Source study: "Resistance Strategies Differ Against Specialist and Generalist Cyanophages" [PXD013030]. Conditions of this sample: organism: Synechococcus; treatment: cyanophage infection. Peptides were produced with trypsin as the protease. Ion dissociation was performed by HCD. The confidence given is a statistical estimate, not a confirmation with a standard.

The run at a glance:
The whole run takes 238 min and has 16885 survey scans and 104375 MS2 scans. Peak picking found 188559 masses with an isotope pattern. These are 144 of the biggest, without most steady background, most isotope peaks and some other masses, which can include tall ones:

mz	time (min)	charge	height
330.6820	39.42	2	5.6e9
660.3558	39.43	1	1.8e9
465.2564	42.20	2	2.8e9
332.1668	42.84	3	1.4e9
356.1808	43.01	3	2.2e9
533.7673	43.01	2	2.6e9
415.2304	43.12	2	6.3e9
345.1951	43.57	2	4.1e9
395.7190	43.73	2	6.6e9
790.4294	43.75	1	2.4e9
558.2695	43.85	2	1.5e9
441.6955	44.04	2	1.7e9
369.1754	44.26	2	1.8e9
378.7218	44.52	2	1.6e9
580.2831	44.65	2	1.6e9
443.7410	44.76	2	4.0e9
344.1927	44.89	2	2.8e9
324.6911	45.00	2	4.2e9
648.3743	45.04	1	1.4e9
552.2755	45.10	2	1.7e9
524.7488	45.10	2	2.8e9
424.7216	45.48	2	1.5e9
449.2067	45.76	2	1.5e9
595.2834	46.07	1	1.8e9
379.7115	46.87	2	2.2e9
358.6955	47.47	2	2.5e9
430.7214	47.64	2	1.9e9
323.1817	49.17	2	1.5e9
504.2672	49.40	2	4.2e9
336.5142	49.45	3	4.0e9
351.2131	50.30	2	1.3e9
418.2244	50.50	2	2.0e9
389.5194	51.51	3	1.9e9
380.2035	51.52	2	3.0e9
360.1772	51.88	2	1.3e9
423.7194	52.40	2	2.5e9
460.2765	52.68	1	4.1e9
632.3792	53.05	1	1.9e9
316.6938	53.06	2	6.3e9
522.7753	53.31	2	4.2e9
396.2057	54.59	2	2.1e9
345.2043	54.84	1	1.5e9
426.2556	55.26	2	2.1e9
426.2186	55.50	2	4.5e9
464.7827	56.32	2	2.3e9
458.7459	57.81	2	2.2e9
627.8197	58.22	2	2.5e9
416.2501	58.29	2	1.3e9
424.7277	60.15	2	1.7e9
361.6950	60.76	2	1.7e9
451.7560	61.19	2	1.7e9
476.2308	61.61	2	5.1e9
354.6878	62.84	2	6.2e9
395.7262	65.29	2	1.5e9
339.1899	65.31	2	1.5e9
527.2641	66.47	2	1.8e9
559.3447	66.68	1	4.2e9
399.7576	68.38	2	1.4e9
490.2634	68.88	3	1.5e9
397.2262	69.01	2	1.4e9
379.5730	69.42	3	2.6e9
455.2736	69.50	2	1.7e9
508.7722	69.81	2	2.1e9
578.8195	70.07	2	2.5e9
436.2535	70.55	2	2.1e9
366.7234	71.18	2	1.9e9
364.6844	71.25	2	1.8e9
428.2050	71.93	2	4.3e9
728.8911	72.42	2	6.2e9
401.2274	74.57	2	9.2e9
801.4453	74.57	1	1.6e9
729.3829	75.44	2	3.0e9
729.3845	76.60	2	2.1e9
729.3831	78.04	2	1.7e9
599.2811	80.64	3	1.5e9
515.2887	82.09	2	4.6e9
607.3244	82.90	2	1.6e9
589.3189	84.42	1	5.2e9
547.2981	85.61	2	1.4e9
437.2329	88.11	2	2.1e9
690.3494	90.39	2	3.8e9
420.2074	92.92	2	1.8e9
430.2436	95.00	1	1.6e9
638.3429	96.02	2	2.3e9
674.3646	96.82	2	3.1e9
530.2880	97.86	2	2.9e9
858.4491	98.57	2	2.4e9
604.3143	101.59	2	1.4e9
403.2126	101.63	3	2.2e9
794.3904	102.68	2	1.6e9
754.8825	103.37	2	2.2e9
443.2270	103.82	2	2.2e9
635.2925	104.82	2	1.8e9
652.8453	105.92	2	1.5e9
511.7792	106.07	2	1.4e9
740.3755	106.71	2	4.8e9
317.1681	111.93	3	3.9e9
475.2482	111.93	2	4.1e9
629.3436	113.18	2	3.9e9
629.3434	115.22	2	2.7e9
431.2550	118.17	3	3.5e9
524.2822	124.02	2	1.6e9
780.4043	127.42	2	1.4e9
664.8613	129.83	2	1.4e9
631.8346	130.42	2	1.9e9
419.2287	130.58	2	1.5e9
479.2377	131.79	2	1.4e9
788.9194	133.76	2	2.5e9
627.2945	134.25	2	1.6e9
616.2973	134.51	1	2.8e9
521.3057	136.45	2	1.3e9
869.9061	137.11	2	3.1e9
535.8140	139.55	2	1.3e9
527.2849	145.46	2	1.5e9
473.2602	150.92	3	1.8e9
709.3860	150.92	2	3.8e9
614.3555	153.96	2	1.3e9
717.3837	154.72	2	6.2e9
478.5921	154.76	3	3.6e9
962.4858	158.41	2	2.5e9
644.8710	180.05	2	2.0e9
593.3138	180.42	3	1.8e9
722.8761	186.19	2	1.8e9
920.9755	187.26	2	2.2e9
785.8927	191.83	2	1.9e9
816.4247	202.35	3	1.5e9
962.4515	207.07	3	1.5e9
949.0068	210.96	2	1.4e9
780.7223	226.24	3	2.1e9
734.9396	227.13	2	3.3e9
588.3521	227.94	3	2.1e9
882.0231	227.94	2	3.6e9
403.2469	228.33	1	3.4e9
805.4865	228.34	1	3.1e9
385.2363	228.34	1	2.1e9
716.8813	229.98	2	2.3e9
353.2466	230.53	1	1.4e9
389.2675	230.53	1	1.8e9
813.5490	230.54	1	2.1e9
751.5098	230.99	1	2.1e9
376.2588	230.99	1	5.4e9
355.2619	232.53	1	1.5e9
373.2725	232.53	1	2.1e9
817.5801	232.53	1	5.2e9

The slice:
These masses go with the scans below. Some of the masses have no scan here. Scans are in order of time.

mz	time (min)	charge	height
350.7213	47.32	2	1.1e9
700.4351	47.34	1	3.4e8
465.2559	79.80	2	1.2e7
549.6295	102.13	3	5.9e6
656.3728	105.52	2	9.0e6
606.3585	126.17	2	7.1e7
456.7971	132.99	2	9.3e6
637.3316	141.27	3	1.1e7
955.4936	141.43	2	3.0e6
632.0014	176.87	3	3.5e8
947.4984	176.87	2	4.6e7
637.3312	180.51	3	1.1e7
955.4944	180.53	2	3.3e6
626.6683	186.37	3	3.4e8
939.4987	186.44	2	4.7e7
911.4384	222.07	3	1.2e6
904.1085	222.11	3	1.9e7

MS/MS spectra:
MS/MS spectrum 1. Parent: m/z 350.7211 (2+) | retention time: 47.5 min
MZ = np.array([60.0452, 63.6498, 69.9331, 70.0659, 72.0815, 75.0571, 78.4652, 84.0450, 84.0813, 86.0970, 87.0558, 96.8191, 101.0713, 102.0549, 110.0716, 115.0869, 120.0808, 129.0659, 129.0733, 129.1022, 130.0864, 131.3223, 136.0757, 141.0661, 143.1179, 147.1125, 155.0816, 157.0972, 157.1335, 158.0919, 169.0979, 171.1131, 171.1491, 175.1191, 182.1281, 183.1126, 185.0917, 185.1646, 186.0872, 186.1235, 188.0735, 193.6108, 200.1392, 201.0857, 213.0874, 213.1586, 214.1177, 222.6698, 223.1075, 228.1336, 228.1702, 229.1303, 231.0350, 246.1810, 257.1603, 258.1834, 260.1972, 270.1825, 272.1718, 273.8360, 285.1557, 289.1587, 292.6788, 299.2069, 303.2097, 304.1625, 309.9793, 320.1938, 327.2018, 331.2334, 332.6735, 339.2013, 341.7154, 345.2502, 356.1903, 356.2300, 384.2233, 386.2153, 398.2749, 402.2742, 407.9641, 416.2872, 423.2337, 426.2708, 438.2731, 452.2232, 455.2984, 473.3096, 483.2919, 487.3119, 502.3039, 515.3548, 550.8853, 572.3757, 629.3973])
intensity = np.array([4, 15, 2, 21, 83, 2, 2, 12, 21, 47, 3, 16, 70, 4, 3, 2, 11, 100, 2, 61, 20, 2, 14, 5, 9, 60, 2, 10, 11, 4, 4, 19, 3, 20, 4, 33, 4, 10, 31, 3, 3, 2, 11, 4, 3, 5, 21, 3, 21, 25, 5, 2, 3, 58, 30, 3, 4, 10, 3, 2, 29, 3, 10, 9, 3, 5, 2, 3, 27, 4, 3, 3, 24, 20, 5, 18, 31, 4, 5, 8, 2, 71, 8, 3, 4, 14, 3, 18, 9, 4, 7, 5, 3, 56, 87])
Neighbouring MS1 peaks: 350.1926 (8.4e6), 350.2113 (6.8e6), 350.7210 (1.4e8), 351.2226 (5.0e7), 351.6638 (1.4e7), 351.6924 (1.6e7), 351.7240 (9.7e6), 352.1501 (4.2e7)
Plausible peptides:
  QVAAALK: 99%
Interpreted peaks: imm(V) (72.0815) | imm(Q-NH3) (84.0450) | imm(K-NH3) (84.0813) | imm(L/I) (86.0970) | a1 (101.0713) | y1-H2O (129.1022) | y1-NH3 (130.0864) | y1 (147.1125) | a2 (200.1392) | int. AAA (214.1177) | b2 (228.1336) | y2 (260.1972) | int. AAAL (327.2018) | y3 (331.2334) | precursor-H2O++ (341.7154) | y4 (402.2742) | b5-H2O (423.2337) | y5 (473.3096) | y6 (572.3757)

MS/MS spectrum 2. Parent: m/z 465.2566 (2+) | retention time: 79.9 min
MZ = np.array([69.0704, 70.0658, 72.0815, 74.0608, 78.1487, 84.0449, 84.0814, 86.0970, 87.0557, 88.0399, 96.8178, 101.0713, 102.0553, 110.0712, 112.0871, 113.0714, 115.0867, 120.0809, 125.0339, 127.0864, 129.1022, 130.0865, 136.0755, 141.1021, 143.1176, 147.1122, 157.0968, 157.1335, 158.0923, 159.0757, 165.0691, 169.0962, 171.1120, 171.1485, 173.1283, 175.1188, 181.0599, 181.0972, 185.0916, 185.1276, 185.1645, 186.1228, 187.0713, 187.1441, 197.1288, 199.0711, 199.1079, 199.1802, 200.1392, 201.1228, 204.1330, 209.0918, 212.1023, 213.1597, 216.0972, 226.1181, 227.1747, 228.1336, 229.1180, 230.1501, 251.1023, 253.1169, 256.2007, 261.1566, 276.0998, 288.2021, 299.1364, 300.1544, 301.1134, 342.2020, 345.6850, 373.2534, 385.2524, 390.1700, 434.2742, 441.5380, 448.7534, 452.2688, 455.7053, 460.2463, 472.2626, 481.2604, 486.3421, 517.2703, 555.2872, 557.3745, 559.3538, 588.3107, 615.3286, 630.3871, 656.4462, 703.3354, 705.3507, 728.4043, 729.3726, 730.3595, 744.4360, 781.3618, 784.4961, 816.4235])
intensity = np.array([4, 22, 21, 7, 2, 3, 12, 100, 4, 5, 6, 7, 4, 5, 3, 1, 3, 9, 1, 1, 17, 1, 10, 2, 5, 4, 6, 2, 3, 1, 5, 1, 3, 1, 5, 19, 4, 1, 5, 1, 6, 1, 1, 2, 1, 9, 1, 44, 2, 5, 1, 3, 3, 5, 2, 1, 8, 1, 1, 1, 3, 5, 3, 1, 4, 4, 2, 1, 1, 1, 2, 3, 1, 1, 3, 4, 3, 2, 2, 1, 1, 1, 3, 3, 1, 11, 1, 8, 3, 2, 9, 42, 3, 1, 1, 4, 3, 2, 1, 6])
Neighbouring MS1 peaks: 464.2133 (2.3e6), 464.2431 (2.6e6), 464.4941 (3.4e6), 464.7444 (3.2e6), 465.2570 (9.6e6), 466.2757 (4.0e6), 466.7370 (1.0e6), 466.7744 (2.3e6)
Plausible peptides:
  LIDANLDR: 85%
  ILDANLDR: 10%
Interpreted peaks (best match): imm(L/I) (86.0970) | imm(N) (87.0557) | imm(D) (88.0399) | imm(R-NH3) (112.0871) | y1-NH3 (158.0923) | int. DA-CO (159.0757) | y1 (175.1188) | int. DA (187.0713) | a2 (199.1802) | int. NL-CO (200.1392) | int. ID-CO (201.1228) | b2 (227.1747) | int. NL (228.1336) | int. ID (229.1180) | int. IDA (300.1544) | int. DAN (301.1134) | b3 (342.2020) | y4 (517.2703) | y5 (588.3107) | y6 (703.3354) | y7 (816.4235)

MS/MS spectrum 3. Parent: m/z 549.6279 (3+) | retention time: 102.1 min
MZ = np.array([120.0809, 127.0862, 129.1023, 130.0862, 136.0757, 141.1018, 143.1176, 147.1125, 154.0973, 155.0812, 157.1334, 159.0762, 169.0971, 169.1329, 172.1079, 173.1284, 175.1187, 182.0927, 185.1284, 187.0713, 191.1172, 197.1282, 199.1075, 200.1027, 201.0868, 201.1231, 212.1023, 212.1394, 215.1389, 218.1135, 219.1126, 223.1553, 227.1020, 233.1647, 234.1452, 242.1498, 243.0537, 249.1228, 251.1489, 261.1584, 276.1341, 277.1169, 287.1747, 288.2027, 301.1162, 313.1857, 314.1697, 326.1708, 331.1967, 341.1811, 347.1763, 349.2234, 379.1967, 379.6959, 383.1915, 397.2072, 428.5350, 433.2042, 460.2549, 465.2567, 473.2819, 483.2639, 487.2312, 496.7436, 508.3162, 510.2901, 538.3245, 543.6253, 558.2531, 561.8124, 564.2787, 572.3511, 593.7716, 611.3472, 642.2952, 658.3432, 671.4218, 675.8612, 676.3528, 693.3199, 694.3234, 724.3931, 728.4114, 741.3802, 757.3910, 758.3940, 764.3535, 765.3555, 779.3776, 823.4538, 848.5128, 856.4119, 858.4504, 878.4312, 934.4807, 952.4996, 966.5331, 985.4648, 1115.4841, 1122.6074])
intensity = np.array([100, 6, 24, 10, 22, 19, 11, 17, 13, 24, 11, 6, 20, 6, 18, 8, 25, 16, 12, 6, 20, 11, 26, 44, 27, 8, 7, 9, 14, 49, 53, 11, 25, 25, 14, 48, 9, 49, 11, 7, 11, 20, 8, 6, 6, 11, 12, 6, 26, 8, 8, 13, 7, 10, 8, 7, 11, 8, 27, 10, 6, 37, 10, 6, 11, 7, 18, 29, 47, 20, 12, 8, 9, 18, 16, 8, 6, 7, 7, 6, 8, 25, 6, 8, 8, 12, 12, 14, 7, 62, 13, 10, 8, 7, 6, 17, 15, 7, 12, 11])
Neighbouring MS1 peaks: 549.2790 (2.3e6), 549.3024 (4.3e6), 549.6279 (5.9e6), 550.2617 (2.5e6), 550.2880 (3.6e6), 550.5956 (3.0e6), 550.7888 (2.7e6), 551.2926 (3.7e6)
Plausible peptides:
  QAPEVGVGDK[+57.0215]VLYSK: 55%
  QAPEVGVGD[+57.0215]KVLYSK: 20%
Interpreted peaks (best match): y1-H2O (129.1023) | y1-NH3 (130.0862) | imm(Y) (136.0757) | y1 (147.1125) | a2 (172.1079) | b2-H2O (182.0927) | y3++ (199.1075) | b2 (200.1027) | y2 (234.1452) | int. VGVG (313.1857) | int. PEV (326.1708) | y3-H2O (379.1967) | int. PEVG (383.1915) | y3 (397.2072) | y13+++ (483.2639) | y4 (510.2901) | precursor-H2O+++ (543.6253) | y10++ (561.8124) | b6-H2O (564.2787) | y11++ (611.3472) | y12++ (675.8612) | y13++ (724.3931) | y8 (966.5331) | y10 (1122.6074)

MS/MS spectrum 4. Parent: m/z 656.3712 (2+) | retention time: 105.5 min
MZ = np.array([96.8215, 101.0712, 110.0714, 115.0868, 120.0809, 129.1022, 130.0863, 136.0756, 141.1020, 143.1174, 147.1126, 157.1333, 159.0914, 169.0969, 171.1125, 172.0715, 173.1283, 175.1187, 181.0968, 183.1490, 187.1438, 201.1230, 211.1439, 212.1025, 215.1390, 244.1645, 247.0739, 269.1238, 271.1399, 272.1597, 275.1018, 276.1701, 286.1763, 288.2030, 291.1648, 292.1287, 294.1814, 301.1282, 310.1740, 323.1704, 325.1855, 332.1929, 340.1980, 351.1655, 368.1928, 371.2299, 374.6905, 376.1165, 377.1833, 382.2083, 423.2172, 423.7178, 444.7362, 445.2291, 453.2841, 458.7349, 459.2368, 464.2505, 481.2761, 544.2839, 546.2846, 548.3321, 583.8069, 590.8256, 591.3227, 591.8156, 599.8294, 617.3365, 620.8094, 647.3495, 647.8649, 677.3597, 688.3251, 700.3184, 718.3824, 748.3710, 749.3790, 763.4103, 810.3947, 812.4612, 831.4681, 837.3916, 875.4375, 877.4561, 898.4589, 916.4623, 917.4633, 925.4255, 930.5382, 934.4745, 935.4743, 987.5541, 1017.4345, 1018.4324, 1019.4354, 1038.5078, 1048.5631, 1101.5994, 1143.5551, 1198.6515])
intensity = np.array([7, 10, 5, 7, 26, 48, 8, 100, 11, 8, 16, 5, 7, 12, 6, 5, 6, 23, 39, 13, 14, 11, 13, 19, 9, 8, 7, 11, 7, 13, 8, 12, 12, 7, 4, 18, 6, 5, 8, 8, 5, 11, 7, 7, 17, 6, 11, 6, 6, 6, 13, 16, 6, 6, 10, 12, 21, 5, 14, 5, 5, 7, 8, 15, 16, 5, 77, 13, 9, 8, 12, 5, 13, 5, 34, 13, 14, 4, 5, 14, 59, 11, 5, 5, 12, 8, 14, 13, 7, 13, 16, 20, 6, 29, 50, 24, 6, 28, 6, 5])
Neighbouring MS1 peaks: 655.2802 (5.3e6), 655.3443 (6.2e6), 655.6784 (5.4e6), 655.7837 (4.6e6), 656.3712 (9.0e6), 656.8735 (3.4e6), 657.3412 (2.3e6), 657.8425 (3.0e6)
Plausible peptides:
  IPNGVLTSNQIR: 99%
Interpreted peaks: imm(Q) (101.0712) | y1 (175.1187) | a2 (183.1490) | b2 (211.1439) | int. PNG (269.1238) | int. NGV (271.1399) | y2 (288.2030) | b3 (325.1855) | int. PNGV (368.1928) | int. GVLT (371.2299) | b4 (382.2083) | a5 (453.2841) | b5-NH3 (464.2505) | b5 (481.2761) | y11-H2O++ (590.8256) | y11-H2O++ isotope (591.3227) | y11++ (599.8294) | y5 (617.3365) | precursor-NH3++ (647.8649) | y6 (718.3824) | y7 (831.4681) | y8 (930.5382) | y9 (987.5541) | y10 (1101.5994) | y11 (1198.6515)
Probable second peptide in the scan: FKLDYVAADGSK [z=2] - y1 (147.1126) | b2 (276.1701) | y3 (291.1648) | y8 (810.3947) | y9 (925.4255) | y10 (1038.5078)

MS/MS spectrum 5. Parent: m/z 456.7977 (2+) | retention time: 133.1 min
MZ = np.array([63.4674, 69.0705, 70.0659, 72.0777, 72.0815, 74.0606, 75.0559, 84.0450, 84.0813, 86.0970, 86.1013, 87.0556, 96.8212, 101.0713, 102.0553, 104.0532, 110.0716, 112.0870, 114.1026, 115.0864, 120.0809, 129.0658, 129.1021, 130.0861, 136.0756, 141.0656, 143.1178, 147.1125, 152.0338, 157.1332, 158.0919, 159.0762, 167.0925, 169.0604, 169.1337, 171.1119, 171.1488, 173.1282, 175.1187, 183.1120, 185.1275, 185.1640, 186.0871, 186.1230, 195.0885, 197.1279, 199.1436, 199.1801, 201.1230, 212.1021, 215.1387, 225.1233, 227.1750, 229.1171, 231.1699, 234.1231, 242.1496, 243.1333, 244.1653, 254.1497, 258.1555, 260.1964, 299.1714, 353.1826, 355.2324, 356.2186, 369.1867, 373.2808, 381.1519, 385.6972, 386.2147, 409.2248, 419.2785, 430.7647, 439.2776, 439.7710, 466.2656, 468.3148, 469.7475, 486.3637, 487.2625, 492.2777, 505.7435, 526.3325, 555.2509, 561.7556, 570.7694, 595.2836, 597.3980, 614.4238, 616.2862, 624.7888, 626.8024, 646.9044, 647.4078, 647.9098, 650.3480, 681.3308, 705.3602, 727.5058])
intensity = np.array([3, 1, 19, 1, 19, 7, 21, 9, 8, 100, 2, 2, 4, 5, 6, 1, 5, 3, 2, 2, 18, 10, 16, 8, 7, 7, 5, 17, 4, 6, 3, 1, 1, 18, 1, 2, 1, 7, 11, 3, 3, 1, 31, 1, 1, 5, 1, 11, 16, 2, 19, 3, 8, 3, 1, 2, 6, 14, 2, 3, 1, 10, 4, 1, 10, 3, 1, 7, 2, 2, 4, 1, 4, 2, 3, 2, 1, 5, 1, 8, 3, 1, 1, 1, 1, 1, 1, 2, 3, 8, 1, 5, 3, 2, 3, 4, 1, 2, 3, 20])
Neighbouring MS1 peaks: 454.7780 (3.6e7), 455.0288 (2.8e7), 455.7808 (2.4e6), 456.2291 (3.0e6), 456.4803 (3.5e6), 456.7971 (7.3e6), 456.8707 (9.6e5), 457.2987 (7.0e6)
Plausible peptides: unknown

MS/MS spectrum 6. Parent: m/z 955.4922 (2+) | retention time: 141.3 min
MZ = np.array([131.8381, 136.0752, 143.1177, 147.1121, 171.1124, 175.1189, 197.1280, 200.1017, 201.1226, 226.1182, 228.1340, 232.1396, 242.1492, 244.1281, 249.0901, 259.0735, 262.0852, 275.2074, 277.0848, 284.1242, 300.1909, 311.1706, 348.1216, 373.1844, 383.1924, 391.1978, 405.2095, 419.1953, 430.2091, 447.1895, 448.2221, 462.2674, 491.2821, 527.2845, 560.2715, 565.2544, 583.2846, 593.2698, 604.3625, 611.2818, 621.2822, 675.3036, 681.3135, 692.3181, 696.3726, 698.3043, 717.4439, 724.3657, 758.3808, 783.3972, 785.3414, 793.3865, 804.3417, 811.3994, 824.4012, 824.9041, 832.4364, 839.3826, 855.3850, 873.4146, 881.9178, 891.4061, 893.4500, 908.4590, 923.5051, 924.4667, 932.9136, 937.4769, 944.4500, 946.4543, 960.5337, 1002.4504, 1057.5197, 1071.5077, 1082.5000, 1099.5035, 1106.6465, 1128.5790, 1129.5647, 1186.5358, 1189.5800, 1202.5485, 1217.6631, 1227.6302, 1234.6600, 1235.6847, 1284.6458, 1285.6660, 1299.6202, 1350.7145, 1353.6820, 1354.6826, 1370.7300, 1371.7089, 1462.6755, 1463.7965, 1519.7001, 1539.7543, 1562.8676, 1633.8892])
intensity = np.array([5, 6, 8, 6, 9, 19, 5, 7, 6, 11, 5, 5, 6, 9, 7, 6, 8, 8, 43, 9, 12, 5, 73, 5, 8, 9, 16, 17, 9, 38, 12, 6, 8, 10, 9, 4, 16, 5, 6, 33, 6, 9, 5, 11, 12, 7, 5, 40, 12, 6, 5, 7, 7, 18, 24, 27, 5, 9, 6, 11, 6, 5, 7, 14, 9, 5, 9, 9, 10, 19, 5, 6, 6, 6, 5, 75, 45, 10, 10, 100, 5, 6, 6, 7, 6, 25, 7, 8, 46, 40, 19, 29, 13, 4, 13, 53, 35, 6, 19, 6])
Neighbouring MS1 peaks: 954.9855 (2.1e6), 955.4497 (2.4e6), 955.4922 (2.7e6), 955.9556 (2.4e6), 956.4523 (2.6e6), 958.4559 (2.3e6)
Plausible peptides:
  M[+15.9949]EAVLDEP[+15.9949]YILLTDKK: 70%
Interpreted peaks: imm(Y) (136.0752) | y1 (147.1121) | a2 (249.0901) | b2-H2O (259.0735) | y2 (275.2074) | b2 (277.0848) | b3-CH4SO (284.1242) | b3 (348.1216) | b4-CH4SO (383.1924) | a4 (419.1953) | b4 (447.1895) | y4 (491.2821) | b5 (560.2715) | y5 (604.3625) | b6 (675.3036) | y6 (717.4439) | b7 (804.3417) | y9 (1106.6465) | y10-H2O (1217.6631) | y10 (1235.6847) | y11 (1350.7145) | y12 (1463.7965) | y13 (1562.8676) | y14 (1633.8892)

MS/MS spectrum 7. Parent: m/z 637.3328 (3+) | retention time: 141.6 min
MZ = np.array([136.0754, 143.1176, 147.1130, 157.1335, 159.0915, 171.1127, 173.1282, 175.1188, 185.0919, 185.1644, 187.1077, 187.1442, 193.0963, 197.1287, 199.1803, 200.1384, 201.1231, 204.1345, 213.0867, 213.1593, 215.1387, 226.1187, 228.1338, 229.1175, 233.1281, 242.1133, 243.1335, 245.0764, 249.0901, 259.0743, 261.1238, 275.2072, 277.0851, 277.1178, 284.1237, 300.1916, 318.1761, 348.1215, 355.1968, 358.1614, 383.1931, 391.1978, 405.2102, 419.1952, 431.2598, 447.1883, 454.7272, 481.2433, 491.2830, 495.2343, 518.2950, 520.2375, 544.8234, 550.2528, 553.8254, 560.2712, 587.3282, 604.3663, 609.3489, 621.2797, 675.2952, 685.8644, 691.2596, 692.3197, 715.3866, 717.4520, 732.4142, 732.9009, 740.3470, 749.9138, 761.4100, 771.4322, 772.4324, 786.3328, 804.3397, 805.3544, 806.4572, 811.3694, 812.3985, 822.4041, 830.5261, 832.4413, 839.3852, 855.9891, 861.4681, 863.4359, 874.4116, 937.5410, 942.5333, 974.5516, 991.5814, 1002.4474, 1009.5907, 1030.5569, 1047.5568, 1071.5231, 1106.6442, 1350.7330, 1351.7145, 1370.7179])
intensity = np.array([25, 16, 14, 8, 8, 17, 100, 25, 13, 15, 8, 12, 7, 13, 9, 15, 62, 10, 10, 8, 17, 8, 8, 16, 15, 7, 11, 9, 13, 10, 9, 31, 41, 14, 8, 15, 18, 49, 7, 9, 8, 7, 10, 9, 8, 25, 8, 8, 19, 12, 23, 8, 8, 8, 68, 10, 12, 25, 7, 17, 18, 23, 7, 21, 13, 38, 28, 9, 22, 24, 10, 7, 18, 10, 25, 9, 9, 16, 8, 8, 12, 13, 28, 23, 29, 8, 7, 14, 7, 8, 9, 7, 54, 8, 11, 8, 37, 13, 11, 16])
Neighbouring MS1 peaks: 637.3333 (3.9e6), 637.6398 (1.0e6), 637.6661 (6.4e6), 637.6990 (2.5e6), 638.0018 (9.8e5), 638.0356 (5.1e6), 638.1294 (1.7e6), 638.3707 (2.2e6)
Plausible peptides:
  M[+15.9949]EAVLDEP[+15.9949]YILLTDKK: 45%
Interpreted peaks: imm(Y) (136.0754) | y1 (147.1130) | y3-NH3++ (187.1077) | b2-CH4SO (213.0867) | a2 (249.0901) | b2-H2O (259.0743) | y2 (275.2072) | b2 (277.0851) | b3-CH4SO (284.1237) | b3 (348.1215) | int. LDE (358.1614) | b4-CH4SO (383.1931) | a4 (419.1952) | b4 (447.1883) | y4 (491.2830) | y9-H2O++ (544.8234) | y9++ (553.8254) | b5 (560.2712) | y5-NH3 (587.3282) | y5 (604.3663) | y10-H2O++ (609.3489) | b6 (675.2952) | y6 (717.4520) | y12++ (732.4142) | b7-CH4SO (740.3470) | b7-H2O (786.3328) | b7 (804.3397) | y7 (830.5261) | y9 (1106.6442) | y11 (1350.7330)

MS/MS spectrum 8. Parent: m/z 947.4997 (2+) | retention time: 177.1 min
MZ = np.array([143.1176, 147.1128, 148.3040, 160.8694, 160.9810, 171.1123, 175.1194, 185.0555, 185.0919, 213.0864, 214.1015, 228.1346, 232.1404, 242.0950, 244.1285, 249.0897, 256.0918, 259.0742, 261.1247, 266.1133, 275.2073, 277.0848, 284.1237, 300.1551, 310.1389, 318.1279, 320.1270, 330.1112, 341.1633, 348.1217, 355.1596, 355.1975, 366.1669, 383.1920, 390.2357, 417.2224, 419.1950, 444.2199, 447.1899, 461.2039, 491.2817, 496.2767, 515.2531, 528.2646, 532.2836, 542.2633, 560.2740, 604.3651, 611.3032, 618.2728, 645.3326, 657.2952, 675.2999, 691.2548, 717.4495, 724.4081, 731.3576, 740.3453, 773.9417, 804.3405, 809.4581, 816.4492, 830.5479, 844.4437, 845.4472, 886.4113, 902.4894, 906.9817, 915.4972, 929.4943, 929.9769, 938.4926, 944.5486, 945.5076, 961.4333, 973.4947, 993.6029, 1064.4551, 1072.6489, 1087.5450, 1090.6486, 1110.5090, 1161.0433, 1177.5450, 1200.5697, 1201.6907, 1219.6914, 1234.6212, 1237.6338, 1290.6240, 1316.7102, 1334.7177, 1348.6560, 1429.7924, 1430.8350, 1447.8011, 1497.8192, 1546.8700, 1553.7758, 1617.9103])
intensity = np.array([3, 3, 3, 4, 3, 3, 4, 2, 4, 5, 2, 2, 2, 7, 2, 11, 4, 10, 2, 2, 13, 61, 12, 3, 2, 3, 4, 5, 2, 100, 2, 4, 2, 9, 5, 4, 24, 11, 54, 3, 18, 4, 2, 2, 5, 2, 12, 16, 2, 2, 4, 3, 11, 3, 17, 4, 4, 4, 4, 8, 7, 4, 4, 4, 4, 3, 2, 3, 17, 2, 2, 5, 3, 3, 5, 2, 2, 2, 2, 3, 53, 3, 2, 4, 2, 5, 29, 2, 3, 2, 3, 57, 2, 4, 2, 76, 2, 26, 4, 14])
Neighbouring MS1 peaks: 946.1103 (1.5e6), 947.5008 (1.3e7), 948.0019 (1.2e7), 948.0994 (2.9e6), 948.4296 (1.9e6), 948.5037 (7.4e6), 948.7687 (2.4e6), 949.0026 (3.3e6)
Plausible peptides:
  M[+15.9949]EAVLDEPYILLTDKK: 99%
Interpreted peaks: int. AV-CO (143.1176) | y1 (147.1128) | int. AV (171.1123) | b2-CH4SO (213.0864) | int. DK (244.1285) | a2 (249.0897) | b2-H2O (259.0742) | int. PY (261.1247) | y2 (275.2073) | b2 (277.0848) | b3-CH4SO (284.1237) | int. EAV (300.1551) | a3 (320.1270) | b3-H2O (330.1112) | b3 (348.1217) | b4-CH4SO (383.1920) | y3 (390.2357) | a4 (419.1950) | b4 (447.1899) | y4 (491.2817) | b5-CH4SO (496.2767) | b5-H2O (542.2633) | b5 (560.2740) | y5 (604.3651) | b6-CH4SO (611.3032) | b6-H2O (657.2952) | b6 (675.2999) | y6 (717.4495) | y12++ (724.4081) | b7-CH4SO (740.3453) | y13++ (773.9417) | b7 (804.3405) | y14++ (809.4581) | precursor-CH4SO++ (915.4972) | precursor-H2O++ (938.4926) | y8 (993.6029) | b9 (1064.4551) | y9 (1090.6486) | b10 (1177.5450) | y10-H2O (1201.6907) | y10 (1219.6914) | b11 (1290.6240) | y11-H2O (1316.7102) | y11 (1334.7177) | y12-H2O (1429.7924) | y12 (1447.8011) | y13 (1546.8700) | y14 (1617.9103)

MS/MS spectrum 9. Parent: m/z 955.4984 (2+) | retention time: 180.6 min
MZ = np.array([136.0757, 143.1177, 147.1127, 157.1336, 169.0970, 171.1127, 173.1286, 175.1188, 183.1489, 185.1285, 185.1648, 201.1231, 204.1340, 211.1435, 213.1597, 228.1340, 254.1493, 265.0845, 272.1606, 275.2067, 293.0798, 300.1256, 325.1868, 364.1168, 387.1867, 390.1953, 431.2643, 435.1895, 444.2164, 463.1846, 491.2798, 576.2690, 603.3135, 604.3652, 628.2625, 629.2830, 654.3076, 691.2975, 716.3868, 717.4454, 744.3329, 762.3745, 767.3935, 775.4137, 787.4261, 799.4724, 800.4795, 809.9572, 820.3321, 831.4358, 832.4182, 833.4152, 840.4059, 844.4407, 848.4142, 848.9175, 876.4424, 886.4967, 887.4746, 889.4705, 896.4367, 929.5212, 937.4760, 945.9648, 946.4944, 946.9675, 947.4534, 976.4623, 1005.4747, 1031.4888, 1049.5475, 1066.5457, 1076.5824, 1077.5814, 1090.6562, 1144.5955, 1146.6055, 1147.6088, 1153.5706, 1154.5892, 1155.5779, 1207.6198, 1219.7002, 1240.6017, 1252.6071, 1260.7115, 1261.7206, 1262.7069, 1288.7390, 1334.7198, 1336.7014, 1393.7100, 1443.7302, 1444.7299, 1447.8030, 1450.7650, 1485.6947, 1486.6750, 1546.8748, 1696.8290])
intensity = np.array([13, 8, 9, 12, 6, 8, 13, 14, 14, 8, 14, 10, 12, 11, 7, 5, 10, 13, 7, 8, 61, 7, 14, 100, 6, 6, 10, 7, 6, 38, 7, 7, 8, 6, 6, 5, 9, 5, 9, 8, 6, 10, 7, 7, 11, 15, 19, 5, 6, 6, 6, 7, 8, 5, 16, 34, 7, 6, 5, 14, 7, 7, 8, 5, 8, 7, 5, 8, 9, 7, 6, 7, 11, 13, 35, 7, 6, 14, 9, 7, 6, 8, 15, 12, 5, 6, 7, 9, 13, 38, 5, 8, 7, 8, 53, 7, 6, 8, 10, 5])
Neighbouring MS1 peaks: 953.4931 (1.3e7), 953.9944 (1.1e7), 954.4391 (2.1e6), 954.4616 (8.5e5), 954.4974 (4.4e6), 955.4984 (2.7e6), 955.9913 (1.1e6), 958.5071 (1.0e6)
Relative to scan 8, this peptide measures about 16.00 Da heavier. The peaks in common include scan 8's y4, y5, y6, y9, y10, y11, y12 and y13. Moved by the same mass: scan 8's b2 to 293.0798, b3 to 364.1168, b4 to 463.1846, b5 to 576.2690, b6 to 691.2975.
Plausible peptides:
  M[+31.9898]EAVLDEPYILLTDKK: 90%
Interpreted peaks: imm(Y) (136.0757) | y1 (147.1127) | a2 (265.0845) | y2 (275.2067) | b2 (293.0798) | b3 (364.1168) | a4 (435.1895) | b4 (463.1846) | y4 (491.2798) | b5 (576.2690) | y5 (604.3652) | b6 (691.2975) | y6 (717.4454) | b7 (820.3321) | precursor-H2O++ (946.4944) | y9 (1090.6562) | y10 (1219.7002) | y11 (1334.7198) | y12 (1447.8030) | y13 (1546.8748)

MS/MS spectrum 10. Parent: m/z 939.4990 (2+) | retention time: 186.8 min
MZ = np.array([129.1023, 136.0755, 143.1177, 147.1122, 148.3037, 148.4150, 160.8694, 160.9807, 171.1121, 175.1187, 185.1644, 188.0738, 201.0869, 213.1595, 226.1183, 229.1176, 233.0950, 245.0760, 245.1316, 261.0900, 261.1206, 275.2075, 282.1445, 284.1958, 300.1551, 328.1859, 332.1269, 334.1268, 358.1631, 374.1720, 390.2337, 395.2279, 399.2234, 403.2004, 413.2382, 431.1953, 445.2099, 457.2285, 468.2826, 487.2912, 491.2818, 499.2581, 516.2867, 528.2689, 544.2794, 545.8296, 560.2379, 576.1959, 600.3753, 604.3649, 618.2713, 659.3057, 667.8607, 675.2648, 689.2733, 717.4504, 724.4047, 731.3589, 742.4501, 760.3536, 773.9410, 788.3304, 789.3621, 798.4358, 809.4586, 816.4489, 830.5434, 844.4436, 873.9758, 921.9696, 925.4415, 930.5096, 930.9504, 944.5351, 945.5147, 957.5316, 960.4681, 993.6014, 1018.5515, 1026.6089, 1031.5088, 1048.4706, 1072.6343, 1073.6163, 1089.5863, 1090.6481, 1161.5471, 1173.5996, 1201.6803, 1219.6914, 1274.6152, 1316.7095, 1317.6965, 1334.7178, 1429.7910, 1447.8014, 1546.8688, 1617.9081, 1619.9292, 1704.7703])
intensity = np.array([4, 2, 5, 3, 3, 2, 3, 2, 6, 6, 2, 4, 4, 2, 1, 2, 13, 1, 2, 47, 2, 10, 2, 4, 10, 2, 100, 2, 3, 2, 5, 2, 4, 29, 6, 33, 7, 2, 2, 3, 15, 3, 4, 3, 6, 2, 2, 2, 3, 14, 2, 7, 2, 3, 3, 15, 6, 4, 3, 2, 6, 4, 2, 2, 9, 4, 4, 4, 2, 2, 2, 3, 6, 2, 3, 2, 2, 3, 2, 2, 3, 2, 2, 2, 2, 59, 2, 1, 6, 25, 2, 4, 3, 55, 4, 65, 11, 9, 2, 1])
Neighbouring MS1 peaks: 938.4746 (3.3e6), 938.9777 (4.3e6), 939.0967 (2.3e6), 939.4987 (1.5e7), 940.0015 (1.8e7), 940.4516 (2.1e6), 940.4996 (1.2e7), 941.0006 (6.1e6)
Relative to scan 8, the neutral mass is about 16.00 Da lighter. Recurring here: that scan's y10, y11, y12, y12++, y13, y13++, y14 and y14++. Moved by the same mass: scan 8's b2 to 261.0900, b3 to 332.1269, b4 to 431.1953, b5 to 544.2794, b6 to 659.3057.
Plausible peptides:
  MEAVLDEPYILLTDKK: 99%
Interpreted peaks: y1-H2O (129.1023) | imm(Y) (136.0755) | int. AV-CO (143.1177) | y1 (147.1122) | int. AV (171.1121) | int. VL-CO (185.1644) | int. EA (201.0869) | int. VL (213.1595) | int. LD (229.1176) | a2 (233.0950) | int. DE (245.0760) | b2 (261.0900) | int. PY (261.1206) | y2 (275.2075) | int. EAV-H2O (282.1445) | int. AVL (284.1958) | int. EAV (300.1551) | int. VLD (328.1859) | b3 (332.1269) | int. LDE (358.1631) | y3 (390.2337) | int. AVLD (399.2234) | a4 (403.2004) | int. EAVL (413.2382) | b4 (431.1953) | int. VLDE (457.2285) | int. PYIL (487.2912) | y4 (491.2818) | a5 (516.2867) | b5 (544.2794) | y9++ (545.8296) | int. PYILL (600.3753) | y5 (604.3649) | b6 (659.3057) | y11++ (667.8607) | y6 (717.4504) | y12++ (724.4047) | y13++ (773.9410) | y14++ (809.4586) | y15++ (873.9758) | y8 (993.6014) | b9 (1048.4706) | y9-H2O (1072.6343) | y9-NH3 (1073.6163) | y9 (1090.6481) | b10 (1161.5471) | y10-H2O (1201.6803) | y10 (1219.6914) | y11-H2O (1316.7095) | y11-NH3 (1317.6965) | y11 (1334.7178) | y12-H2O (1429.7910) | y12 (1447.8014) | y13 (1546.8688) | y14 (1617.9081)

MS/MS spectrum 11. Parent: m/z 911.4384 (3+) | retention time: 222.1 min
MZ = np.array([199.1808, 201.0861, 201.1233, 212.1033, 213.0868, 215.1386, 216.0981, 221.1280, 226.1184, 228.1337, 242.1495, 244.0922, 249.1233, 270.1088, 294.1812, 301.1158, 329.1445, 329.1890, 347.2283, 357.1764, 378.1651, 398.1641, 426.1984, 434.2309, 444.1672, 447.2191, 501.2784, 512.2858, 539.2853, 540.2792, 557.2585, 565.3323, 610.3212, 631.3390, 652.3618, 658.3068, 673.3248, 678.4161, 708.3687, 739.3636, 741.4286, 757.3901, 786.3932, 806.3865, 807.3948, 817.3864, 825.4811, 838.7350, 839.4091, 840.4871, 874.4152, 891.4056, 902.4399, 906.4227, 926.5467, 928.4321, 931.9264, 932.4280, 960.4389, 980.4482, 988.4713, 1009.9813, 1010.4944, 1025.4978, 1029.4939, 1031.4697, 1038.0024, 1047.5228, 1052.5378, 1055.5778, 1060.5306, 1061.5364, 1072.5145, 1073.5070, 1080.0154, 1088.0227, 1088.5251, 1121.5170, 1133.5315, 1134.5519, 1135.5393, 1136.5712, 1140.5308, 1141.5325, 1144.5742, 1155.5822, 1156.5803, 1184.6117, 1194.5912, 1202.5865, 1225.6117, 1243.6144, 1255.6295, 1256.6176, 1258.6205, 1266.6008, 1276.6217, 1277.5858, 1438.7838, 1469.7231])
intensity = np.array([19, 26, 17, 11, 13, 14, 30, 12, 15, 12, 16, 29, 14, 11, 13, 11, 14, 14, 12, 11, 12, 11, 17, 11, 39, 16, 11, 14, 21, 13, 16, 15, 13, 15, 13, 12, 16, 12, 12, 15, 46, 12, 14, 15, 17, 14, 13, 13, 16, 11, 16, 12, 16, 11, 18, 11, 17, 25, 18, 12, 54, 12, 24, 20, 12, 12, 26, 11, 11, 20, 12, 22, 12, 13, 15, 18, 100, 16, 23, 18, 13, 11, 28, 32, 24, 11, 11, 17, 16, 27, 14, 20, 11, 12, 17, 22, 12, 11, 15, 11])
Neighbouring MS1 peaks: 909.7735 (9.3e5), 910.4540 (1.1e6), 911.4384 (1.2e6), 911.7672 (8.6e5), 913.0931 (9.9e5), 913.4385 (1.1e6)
Plausible peptides:
  AEQDITVLDNPSNEEETFLFASIK plus a sodium ion in place of a proton (+21.982 Da), site not determined: 90%
Interpreted peaks: b2 (201.0861) | y4-NH3++ (201.1233) | b3 (329.1445) | y3 (347.2283) | int. QDI (357.1764) | int. ETF (378.1651) | b4 (444.1672) | b5 (557.2585) | y5 (565.3323) | b6 (658.3068) | y6 (678.4161) | b7-H2O (739.3636) | y14++ (806.3865) | y7 (825.4811) | y8 (926.5467) | y16++ (931.9264) | y16++ isotope (932.4280) | y17++ (988.4713) | y18-NH3++ (1029.4939) | y18++ (1038.0024) | y9 (1055.5778) | y19-NH3++ (1080.0154) | y19++ (1088.5251) | b10 (1121.5170) | y20-NH3++ (1136.5712) | y10 (1184.6117) | y21++ (1202.5865) | y22++ (1266.6008)

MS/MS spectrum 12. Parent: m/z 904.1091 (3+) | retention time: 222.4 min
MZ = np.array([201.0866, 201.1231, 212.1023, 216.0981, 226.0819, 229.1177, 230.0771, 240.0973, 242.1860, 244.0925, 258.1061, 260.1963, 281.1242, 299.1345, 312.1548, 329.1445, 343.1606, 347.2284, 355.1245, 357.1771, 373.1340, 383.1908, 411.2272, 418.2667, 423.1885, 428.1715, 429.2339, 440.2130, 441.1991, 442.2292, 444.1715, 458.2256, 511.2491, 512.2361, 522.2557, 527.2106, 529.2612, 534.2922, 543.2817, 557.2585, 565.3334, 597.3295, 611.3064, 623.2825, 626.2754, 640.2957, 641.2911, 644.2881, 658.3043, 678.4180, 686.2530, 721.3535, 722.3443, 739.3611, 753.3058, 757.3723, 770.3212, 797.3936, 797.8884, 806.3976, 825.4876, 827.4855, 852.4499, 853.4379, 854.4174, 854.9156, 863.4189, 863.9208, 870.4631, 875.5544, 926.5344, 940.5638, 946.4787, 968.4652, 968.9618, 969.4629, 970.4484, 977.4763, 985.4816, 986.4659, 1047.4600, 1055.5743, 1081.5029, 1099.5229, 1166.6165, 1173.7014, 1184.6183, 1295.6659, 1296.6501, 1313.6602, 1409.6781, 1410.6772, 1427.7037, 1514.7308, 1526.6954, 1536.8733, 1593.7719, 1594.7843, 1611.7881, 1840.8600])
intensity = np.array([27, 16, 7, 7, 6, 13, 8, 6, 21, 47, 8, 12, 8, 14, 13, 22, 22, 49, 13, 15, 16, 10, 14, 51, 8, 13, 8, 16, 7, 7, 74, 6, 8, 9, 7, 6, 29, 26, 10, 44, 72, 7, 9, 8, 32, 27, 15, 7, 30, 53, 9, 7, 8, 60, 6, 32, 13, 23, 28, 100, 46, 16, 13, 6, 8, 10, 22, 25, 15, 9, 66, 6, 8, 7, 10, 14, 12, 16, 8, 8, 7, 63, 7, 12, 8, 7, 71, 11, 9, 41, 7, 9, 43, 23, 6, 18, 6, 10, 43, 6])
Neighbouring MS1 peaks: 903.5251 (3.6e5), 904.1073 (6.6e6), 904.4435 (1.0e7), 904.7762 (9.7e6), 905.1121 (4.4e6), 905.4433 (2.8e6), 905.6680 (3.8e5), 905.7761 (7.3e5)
Relative to scan 11, this peptide measures about 21.99 Da lighter. The peaks in common include scan 11's y3, y5, y6, y7, y8, y9, y10 and y14++. Shifted by that mass, divided by the ion's charge: scan 11's b10 to 1099.5229, y17++ to 977.4763.
Plausible peptides:
  AEQDITVLDNPSNEEETFLFASIK: 99%
Interpreted peaks: b2 (201.0866) | y4-NH3++ (201.1231) | int. NP (212.1023) | int. QD-CO (216.0981) | int. DI (229.1177) | int. DN (230.0771) | int. EQ-H2O (240.0973) | y2-H2O (242.1860) | int. QD (244.0925) | int. EQ (258.1061) | y2 (260.1963) | int. NPS-H2O (281.1242) | int. NPS (299.1345) | b3 (329.1445) | int. LDN (343.1606) | y3 (347.2284) | int. EQD-H2O (355.1245) | int. QDI (357.1771) | int. EQD (373.1340) | y4 (418.2667) | int. DITV (429.2339) | int. LDNP (440.2130) | int. VLDN (442.2292) | b4 (444.1715) | int. QDIT (458.2256) | a5 (529.2612) | b5 (557.2585) | y5 (565.3334) | b6-H2O (640.2957) | b6 (658.3043) | y6 (678.4180) | b7-H2O (739.3611) | b7 (757.3723) | y14-H2O++ (797.3936) | y14-NH3++ (797.8884) | y14++ (806.3976) | y7 (825.4876) | b8-H2O (852.4499) | y15-H2O++ (854.4174) | y15-H2O++ isotope (854.9156) | y15++ (863.4189) | y15++ isotope (863.9208) | b8 (870.4631) | y8 (926.5344) | y17-NH3++ (968.9618) | y17-NH3++ isotope (969.4629) | y17++ (977.4763) | b9 (985.4816) | y9 (1055.5743) | b10 (1099.5229) | y10-H2O (1166.6165) | y10 (1184.6183) | y11 (1313.6602) | y12-NH3 (1410.6772) | y12 (1427.7037) | y13 (1514.7308) | b14 (1526.6954) | y14-H2O (1593.7719) | y14-H2O isotope (1594.7843) | y14 (1611.7881) | y16 (1840.8600)

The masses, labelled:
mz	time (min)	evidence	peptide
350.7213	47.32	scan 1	QVAAALK
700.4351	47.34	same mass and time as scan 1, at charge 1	QVAAALK
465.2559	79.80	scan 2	LIDANLDR
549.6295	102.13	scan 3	QAPEVGVGDK[+57.0215]VLYSK (uncertain)
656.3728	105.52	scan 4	IPNGVLTSNQIR
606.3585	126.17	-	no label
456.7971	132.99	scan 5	no label
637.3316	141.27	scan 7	M[+15.9949]EAVLDEP[+15.9949]YILLTDKK (only a guess)
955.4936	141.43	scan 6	M[+15.9949]EAVLDEP[+15.9949]YILLTDKK (uncertain)
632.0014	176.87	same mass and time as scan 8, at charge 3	M[+15.9949]EAVLDEPYILLTDKK
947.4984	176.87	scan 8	M[+15.9949]EAVLDEPYILLTDKK
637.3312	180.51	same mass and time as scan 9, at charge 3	M[+31.9898]EAVLDEPYILLTDKK
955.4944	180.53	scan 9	M[+31.9898]EAVLDEPYILLTDKK
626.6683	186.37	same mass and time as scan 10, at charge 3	MEAVLDEPYILLTDKK
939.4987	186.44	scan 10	MEAVLDEPYILLTDKK
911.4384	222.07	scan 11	AEQDITVLDNPSNEEETFLFASIK, carrying a sodium ion in place of a proton (+21.982 Da) at an undetermined site
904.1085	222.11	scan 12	AEQDITVLDNPSNEEETFLFASIK